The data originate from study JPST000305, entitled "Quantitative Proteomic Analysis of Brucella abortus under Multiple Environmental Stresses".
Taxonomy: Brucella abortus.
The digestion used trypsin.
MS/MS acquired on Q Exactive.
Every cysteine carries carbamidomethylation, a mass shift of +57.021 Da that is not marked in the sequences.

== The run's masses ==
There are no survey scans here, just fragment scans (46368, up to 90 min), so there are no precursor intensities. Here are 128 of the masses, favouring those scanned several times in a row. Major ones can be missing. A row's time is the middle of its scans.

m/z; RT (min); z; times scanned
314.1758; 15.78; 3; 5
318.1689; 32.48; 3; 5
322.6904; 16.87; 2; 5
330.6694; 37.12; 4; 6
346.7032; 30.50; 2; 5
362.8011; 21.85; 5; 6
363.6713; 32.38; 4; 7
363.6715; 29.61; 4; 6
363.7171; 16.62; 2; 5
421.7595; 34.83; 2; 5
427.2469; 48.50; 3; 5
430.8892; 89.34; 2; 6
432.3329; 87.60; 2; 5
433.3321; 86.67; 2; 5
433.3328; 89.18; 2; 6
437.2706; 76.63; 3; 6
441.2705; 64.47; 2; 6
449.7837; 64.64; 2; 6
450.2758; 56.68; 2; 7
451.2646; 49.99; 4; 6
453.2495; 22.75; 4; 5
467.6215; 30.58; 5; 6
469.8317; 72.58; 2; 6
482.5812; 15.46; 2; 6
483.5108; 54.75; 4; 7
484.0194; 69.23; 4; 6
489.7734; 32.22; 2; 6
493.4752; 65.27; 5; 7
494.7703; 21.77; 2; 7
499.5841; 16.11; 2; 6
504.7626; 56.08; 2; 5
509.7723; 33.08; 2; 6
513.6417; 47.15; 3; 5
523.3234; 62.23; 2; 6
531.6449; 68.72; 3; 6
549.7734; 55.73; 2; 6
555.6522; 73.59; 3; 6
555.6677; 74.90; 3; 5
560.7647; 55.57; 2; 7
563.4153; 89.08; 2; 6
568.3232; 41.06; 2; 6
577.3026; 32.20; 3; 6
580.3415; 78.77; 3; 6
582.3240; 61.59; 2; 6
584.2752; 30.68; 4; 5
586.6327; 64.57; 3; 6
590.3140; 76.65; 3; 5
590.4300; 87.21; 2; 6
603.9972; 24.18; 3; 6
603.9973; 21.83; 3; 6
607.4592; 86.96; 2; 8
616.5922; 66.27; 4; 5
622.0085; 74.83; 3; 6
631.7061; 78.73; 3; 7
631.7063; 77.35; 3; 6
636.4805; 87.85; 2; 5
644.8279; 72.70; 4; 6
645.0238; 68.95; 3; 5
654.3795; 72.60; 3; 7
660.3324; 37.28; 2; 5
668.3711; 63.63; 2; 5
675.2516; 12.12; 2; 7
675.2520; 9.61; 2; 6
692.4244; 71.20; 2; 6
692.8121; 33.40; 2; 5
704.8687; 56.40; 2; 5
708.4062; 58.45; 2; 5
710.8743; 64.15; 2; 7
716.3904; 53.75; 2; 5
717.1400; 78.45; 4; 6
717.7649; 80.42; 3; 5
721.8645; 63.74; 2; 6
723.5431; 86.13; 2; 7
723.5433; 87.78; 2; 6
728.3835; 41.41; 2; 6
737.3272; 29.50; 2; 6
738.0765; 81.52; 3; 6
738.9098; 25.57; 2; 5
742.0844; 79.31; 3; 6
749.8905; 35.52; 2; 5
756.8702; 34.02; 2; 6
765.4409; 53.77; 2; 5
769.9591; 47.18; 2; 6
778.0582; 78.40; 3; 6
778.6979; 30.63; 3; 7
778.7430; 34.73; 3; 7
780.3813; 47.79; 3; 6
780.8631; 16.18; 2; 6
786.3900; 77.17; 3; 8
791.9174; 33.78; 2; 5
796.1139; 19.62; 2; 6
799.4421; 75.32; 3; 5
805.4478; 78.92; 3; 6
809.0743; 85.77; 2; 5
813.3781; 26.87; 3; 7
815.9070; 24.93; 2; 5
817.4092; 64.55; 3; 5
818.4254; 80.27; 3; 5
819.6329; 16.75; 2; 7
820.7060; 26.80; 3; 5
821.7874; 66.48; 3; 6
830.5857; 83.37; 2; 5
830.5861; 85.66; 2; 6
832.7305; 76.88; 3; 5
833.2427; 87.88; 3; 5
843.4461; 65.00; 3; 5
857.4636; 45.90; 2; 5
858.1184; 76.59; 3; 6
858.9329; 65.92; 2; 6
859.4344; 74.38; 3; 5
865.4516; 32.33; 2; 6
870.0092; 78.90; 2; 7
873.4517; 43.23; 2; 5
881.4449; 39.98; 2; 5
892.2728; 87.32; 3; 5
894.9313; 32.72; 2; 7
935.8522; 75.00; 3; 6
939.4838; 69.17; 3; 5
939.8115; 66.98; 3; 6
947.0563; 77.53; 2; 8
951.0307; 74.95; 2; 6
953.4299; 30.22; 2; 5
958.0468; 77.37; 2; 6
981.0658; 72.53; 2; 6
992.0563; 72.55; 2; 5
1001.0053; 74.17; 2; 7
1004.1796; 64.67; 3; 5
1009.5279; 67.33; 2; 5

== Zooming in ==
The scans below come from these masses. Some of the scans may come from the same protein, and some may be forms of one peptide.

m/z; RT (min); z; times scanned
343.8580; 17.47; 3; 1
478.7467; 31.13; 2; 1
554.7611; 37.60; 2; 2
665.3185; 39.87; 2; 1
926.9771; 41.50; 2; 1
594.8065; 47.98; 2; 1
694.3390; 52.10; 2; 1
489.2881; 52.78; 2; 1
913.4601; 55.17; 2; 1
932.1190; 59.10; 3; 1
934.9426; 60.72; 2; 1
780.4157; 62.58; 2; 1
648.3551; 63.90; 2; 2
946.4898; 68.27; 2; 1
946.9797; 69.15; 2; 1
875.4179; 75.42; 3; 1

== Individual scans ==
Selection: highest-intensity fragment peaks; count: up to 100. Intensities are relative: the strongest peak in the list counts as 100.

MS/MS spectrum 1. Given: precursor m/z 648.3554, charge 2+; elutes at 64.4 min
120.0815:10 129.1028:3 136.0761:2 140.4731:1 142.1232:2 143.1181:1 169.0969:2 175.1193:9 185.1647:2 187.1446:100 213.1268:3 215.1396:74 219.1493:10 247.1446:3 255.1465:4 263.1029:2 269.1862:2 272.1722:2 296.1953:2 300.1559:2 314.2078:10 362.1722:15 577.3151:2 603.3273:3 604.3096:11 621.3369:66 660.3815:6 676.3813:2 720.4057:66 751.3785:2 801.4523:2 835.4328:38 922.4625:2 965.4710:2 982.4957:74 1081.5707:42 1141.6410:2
Proposed sequence: TLVFDVPTTFR (prob. 99%)
Protein: Outer membrane protein beta-barrel domain-containing protein (BruAb1_1464, Q57C42)
Peaks accounted for: 187.1446 (a2), 982.4957 (y8), 215.1396 (b2), 621.3369 (y5), 720.4057 (y6), 1081.5707 (y9), 835.4328 (y7), 362.1722 (internal VFD), 604.3096 (y5-NH3), 219.1493 (internal VF-CO), 314.2078 (b3), 120.0815 (F immonium), 175.1193 (y1), 247.1446 (internal VF), 603.3273 (y5-H2O), 263.1029 (internal FD), 965.4710 (y8-NH3), 300.1559 (internal PTT), 296.1953 (b3-H2O)

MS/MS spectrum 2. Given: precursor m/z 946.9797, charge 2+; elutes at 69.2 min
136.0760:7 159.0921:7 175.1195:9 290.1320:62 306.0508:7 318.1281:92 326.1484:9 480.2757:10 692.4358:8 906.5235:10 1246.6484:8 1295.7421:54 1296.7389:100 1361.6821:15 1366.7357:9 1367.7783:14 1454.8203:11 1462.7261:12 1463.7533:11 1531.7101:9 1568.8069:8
Proposed sequence: MWITN(deam)GPDADVLVVYAK (prob. 75%)
Protein: Isovaleryl-CoA dehydrogenase, mitochondrial (ivd, Q57FZ2), if the peptide is right
Peaks accounted for: 318.1281 (b2), 290.1320 (a2), 1361.6821 (y13), 1462.7261 (y14), 480.2757 (y4), 906.5235 (y8), 1246.6484 (y12), 692.4358 (y6), 136.0760 (Y immonium), 159.0921 (W immonium)

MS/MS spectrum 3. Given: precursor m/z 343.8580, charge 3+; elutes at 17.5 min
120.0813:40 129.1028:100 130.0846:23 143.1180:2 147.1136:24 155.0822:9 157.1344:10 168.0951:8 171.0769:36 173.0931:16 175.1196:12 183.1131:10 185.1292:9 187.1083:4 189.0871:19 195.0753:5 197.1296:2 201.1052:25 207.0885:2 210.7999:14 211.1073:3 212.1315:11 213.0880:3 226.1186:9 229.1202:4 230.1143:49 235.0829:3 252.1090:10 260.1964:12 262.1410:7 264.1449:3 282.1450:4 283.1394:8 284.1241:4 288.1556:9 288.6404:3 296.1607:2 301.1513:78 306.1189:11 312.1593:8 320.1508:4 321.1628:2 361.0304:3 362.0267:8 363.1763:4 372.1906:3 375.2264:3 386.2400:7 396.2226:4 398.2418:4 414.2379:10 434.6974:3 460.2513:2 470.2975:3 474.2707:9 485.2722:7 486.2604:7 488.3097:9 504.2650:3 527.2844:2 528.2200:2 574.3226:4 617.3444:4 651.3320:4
Proposed sequence: NNELALDLK (prob. 40%)
Protein: Outer membrane protein beta-barrel domain-containing protein (BruAb1_1464, Q57C42), if the peptide is right
Peaks accounted for: 129.1028 (y1-H2O), 147.1136 (y1), 130.0846 (y1-NH3), 260.1964 (y2), 488.3097 (y4), 470.2975 (y4-H2O), 375.2264 (y3)

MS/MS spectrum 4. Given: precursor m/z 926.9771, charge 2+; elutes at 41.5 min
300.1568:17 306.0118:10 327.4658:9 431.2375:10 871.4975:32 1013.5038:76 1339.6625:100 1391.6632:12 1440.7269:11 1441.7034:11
Proposed sequence: ADIITPTQPEIQDQQR (prob. 90%)
Protein: Outer membrane protein beta-barrel domain-containing protein (BruAb1_1464, Q57C42)
Peaks accounted for: 1339.6625 (y11), 1013.5038 (y8), 300.1568 (b3), 431.2375 (y3)

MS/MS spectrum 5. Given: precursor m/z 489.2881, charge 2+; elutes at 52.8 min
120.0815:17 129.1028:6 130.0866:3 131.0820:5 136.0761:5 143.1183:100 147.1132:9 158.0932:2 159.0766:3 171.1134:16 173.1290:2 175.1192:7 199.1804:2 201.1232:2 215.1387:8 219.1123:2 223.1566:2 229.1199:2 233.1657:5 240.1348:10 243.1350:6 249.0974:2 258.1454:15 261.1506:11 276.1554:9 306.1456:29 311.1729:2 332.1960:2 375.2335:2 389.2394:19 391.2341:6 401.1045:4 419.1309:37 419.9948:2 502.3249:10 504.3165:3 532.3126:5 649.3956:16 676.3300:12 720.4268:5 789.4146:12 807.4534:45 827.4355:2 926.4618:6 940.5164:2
Proposed sequence: GISAFIIEK (prob. 99%)
Protein: Isovaleryl-CoA dehydrogenase, mitochondrial (ivd, Q57FZ2)
Peaks accounted for: 143.1183 (a2), 807.4534 (y7), 306.1456 (internal SAF), 389.2394 (y3), 120.0815 (F immonium), 171.1134 (b2), 649.3956 (y5), 258.1454 (b3), 240.1348 (b3-H2O), 502.3249 (y4), 276.1554 (y2), 147.1132 (y1), 215.1387 (internal IE-CO), 243.1350 (internal IE), 129.1028 (y1-H2O), 720.4268 (y6), 131.0820 (internal SA-CO), 159.0766 (internal SA), 130.0866 (y1-NH3), 332.1960 (internal AFI), 173.1290 (internal IS-CO), 201.1232 (internal IS), 219.1123 (internal AF), 311.1729 (b4-H2O)

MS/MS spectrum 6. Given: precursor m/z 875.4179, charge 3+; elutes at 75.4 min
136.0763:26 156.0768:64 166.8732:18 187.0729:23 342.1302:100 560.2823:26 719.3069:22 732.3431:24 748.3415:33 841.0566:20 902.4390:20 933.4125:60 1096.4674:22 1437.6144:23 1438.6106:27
Proposed sequence: EFGELGVLGITAPEDYGGAGMGYLAH (prob. 90%)
Protein: Isovaleryl-CoA dehydrogenase, mitochondrial (ivd, Q57FZ2)
Peaks accounted for: 342.1302 (internal PED), 156.0768 (y1), 933.4125 (y10), 748.3415 (y7), 1438.6106 (y14 iso1), 560.2823 (y5), 136.0763 (Y immonium), 732.3431 (b7), 1437.6144 (y14), 719.3069 (y14^2+), 1096.4674 (y11)

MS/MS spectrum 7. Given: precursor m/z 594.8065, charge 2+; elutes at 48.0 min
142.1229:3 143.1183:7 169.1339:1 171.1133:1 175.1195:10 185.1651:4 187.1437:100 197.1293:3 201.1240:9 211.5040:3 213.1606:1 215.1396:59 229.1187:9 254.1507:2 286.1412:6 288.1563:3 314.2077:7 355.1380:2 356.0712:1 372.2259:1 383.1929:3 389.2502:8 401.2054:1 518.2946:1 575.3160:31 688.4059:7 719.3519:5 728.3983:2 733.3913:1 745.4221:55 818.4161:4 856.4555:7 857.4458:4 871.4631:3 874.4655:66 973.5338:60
Proposed sequence: AGLEVGPFNER (prob. 45%)
Protein: Outer membrane protein beta-barrel domain-containing protein (BruAb1_1464, Q57C42), if the peptide is right
Peaks accounted for: 175.1195 (y1), 719.3519 (y6), 818.4161 (y7), 401.2054 (y7-NH3^2+)
Probably mixed in: TLVEGIGETIR, charge 2, m/z 594.34; its peaks: 215.1396 (b2), 314.2077 (b3), 389.2502 (y3), 518.2946 (y4), 575.3160 (y5), 745.4221 (y7), 874.4655 (y8), 973.5338 (y9)

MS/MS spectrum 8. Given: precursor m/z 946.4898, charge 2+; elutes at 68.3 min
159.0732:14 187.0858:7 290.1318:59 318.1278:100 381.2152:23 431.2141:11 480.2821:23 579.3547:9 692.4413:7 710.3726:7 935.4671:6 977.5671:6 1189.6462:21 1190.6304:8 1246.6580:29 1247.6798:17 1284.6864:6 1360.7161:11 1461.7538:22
Proposed sequence: MWITNGPDADVLVVYAK (prob. 99%)
Protein: Isovaleryl-CoA dehydrogenase, mitochondrial (ivd, Q57FZ2)
Peaks accounted for: 318.1278 (b2), 290.1318 (a2), 1246.6580 (y12), 480.2821 (y4), 381.2152 (y3), 1461.7538 (y14), 1189.6462 (y11), 1360.7161 (y13), 431.2141 (b3), 579.3547 (y5), 692.4413 (y6), 977.5671 (y9)

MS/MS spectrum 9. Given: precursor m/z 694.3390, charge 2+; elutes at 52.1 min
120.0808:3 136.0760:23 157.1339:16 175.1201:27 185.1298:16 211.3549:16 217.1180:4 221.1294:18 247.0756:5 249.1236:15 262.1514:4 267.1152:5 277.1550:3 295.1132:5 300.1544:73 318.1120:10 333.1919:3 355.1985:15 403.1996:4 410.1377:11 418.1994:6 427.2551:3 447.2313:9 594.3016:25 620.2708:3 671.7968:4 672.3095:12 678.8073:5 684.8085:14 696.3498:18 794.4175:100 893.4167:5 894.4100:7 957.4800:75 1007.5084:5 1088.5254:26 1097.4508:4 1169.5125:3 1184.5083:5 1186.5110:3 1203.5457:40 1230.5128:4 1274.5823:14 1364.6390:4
Proposed sequence: LADMYVTFNASR (prob. 99%)
Protein: Isovaleryl-CoA dehydrogenase, mitochondrial (ivd, Q57FZ2)
Peaks accounted for: 794.4175 (y7), 957.4800 (y8), 300.1544 (b3), 1203.5457 (y10), 175.1201 (y1), 1088.5254 (y9), 594.3016 (y5), 136.0760 (Y immonium), 221.1294 (internal TF-CO), 185.1298 (b2), 157.1339 (a2), 249.1236 (internal TF), 1274.5823 (y11), 410.1377 (internal DMY), 318.1120 (internal ADM), 447.2313 (y4), 267.1152 (internal MY-CO), 295.1132 (internal MY), 247.0756 (internal DM), 262.1514 (y2), 1186.5110 (y10-NH3), 333.1919 (y3), 120.0808 (F immonium)

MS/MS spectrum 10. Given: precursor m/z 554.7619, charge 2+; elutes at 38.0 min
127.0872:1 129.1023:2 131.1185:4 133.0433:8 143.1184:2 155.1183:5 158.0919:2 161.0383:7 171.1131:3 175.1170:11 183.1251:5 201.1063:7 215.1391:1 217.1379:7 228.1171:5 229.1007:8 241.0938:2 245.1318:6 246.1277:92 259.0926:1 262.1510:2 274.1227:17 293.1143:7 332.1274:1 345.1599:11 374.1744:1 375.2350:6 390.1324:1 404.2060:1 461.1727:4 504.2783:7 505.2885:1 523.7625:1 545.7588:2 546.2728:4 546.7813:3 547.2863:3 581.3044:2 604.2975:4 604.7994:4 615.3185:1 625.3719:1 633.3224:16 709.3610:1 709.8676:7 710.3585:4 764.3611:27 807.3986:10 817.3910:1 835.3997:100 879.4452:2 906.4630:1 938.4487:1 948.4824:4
Proposed sequence: CIAMEEISR (prob. 99%)
Protein: Isovaleryl-CoA dehydrogenase, mitochondrial (ivd, Q57FZ2)
Peaks accounted for: 835.3997 (y7), 246.1277 (a2), 764.3611 (y6), 274.1227 (b2), 633.3224 (y5), 175.1170 (y1), 345.1599 (b3), 133.0433 (a1), 504.2783 (y4), 375.2350 (y3), 948.4824 (y8), 461.1727 (internal AMEE), 545.7588 (prec-H2O^2+), 158.0919 (y1-NH3), 262.1510 (y2), 390.1324 (internal MEE), 374.1744 (y6-NH3^2+), 817.3910 (y7-H2O), 259.0926 (internal EE), 332.1274 (internal AME)

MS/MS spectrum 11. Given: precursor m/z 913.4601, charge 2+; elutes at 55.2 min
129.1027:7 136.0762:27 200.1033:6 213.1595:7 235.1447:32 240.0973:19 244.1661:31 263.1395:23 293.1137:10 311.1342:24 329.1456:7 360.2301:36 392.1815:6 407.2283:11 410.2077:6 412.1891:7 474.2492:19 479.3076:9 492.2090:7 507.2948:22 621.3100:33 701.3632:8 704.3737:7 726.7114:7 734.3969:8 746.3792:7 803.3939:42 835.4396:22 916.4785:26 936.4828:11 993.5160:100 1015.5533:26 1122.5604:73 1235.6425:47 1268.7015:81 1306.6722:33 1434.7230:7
Proposed sequence: VYEQALEGTTLFGNQR (prob. 99%)
Protein: Outer membrane protein beta-barrel domain-containing protein (BruAb1_1464, Q57C42)
Peaks accounted for: 993.5160 (y9), 1122.5604 (y10), 1235.6425 (y11), 1306.6722 (y12), 621.3100 (y5), 235.1447 (a2), 136.0762 (Y immonium), 311.1342 (internal EQA-H2O), 263.1395 (b2), 835.4396 (y7), 474.2492 (y4), 936.4828 (y8), 293.1137 (internal YE), 734.3969 (y6), 329.1456 (internal EQA), 1434.7230 (y13), 492.2090 (internal YEQA), 704.3737 (b6), 200.1033 (internal QA), 392.1815 (b3)

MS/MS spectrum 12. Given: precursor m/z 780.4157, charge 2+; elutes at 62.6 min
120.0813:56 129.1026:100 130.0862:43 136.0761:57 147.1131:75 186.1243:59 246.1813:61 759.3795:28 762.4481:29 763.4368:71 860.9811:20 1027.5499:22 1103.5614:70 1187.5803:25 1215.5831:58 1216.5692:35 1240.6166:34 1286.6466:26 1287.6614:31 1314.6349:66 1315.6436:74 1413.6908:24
Proposed sequence: not identified

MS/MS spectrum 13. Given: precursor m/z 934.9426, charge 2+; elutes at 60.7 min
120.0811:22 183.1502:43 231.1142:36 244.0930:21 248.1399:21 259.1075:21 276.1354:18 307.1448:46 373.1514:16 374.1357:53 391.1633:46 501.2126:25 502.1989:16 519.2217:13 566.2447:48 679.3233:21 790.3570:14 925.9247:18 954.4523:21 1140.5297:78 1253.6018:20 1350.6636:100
Proposed sequence: QFDQPIGEFQLMQCK (prob. 99%)
Protein: Isovaleryl-CoA dehydrogenase, mitochondrial (ivd, Q57FZ2)
Peaks accounted for: 1350.6636 (y11), 1140.5297 (y9), 374.1357 (b3-NH3), 566.2447 (y4), 307.1448 (y2), 391.1633 (b3), 501.2126 (b4-H2O), 120.0811 (F immonium), 679.3233 (y5), 259.1075 (b2-NH3), 954.4523 (y7), 248.1399 (a2), 244.0930 (internal DQ), 1253.6018 (y10), 925.9247 (prec-H2O^2+), 276.1354 (b2), 502.1989 (b4-NH3), 373.1514 (b3-H2O), 790.3570 (y6-NH3), 519.2217 (b4)

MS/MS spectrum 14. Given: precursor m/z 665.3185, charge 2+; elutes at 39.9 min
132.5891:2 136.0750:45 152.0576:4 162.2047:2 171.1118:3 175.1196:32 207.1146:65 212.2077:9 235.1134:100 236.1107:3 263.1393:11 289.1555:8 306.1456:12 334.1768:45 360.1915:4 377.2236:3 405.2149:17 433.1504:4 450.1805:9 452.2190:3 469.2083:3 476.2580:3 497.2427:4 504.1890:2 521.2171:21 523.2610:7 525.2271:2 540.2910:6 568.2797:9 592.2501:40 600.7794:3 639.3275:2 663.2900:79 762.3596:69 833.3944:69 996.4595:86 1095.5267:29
Proposed sequence: AYVYAVAAACDR (prob. 99%)
Protein: Isovaleryl-CoA dehydrogenase, mitochondrial (ivd, Q57FZ2)
Peaks accounted for: 996.4595 (y9), 663.2900 (y6), 762.3596 (y7), 833.3944 (y8), 207.1146 (a2), 136.0750 (Y immonium), 334.1768 (b3), 592.2501 (y5), 175.1196 (y1), 1095.5267 (y10), 521.2171 (y4), 405.2149 (internal YAVA), 263.1393 (internal YV), 568.2797 (b5), 450.1805 (y3), 497.2427 (b4), 433.1504 (y3-NH3), 171.1118 (internal AV), 504.1890 (y4-NH3)

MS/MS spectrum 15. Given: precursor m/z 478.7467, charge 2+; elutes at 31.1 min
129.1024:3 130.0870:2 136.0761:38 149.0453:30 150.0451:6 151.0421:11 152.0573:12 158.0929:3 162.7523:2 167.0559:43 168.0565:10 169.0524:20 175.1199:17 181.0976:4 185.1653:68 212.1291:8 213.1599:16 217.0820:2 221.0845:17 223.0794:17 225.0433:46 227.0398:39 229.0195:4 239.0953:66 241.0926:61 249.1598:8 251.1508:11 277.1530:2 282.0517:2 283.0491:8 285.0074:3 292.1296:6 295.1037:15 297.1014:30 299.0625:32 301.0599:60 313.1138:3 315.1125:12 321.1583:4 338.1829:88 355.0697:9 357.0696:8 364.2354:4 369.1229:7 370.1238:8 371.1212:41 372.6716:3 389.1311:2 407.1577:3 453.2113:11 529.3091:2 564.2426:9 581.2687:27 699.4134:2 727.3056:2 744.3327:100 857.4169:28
Proposed sequence: VLYQDYR (prob. 99%)
Protein: Outer membrane protein beta-barrel domain-containing protein (BruAb1_1464, Q57C42)
Peaks accounted for: 744.3327 (y5), 338.1829 (y2), 185.1653 (a2), 136.0761 (Y immonium), 857.4169 (y6), 581.2687 (y4), 175.1199 (y1), 213.1599 (b2), 453.2113 (y3), 564.2426 (y4-NH3), 321.1583 (y2-NH3), 158.0929 (y1-NH3), 407.1577 (internal YQD), 372.6716 (y5^2+), 727.3056 (y5-NH3)

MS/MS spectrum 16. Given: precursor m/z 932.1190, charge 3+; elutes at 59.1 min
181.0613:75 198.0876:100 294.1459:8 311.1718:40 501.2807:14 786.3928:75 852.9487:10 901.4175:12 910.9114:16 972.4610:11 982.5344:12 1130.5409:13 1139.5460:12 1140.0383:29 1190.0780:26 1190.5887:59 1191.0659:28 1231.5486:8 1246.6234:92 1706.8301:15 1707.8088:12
Proposed sequence: unknown

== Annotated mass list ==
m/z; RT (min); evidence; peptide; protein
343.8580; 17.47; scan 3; NNELALDLK (only a guess); Outer membrane protein beta-barrel domain-containing protein (Q57C42), if the peptide is right
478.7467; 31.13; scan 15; VLYQDYR; Outer membrane protein beta-barrel domain-containing protein (Q57C42)
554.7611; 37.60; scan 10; CIAMEEISR; ivd
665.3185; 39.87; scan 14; AYVYAVAAACDR; ivd
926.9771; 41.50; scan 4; ADIITPTQPEIQDQQR; Outer membrane protein beta-barrel domain-containing protein (Q57C42)
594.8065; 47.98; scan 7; AGLEVGPFNER (only a guess); Outer membrane protein beta-barrel domain-containing protein (Q57C42), if the peptide is right
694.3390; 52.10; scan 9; LADMYVTFNASR; ivd
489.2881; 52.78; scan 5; GISAFIIEK; ivd
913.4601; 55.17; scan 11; VYEQALEGTTLFGNQR; Outer membrane protein beta-barrel domain-containing protein (Q57C42)
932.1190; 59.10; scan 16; unassigned; -
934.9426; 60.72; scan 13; QFDQPIGEFQLMQCK; ivd
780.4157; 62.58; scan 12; unassigned; -
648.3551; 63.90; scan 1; TLVFDVPTTFR; Outer membrane protein beta-barrel domain-containing protein (Q57C42)
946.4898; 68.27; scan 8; MWITNGPDADVLVVYAK; ivd
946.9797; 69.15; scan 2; MWITN(deam)GPDADVLVVYAK (uncertain); ivd, if the peptide is right
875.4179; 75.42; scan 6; EFGELGVLGITAPEDYGGAGMGYLAH; ivd

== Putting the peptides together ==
- Scans 1, 4, 11 and 15: 4 peptides of Outer membrane protein beta-barrel domain-containing protein (BruAb1_1464, Q57C42). These scans cover residues 21-36, 128-143, 221-231 and 236-242 of its 267 residues. Scans 3 and 7 may belong here too.
- Scans 5, 6, 8, 9, 10, 13 and 14: 7 peptides of Isovaleryl-CoA dehydrogenase, mitochondrial (ivd, Q57FZ2). These scans cover residues 54-88, 165-181, 190-198 and 280-318 of its 392 residues. Scan 2 may belong here too.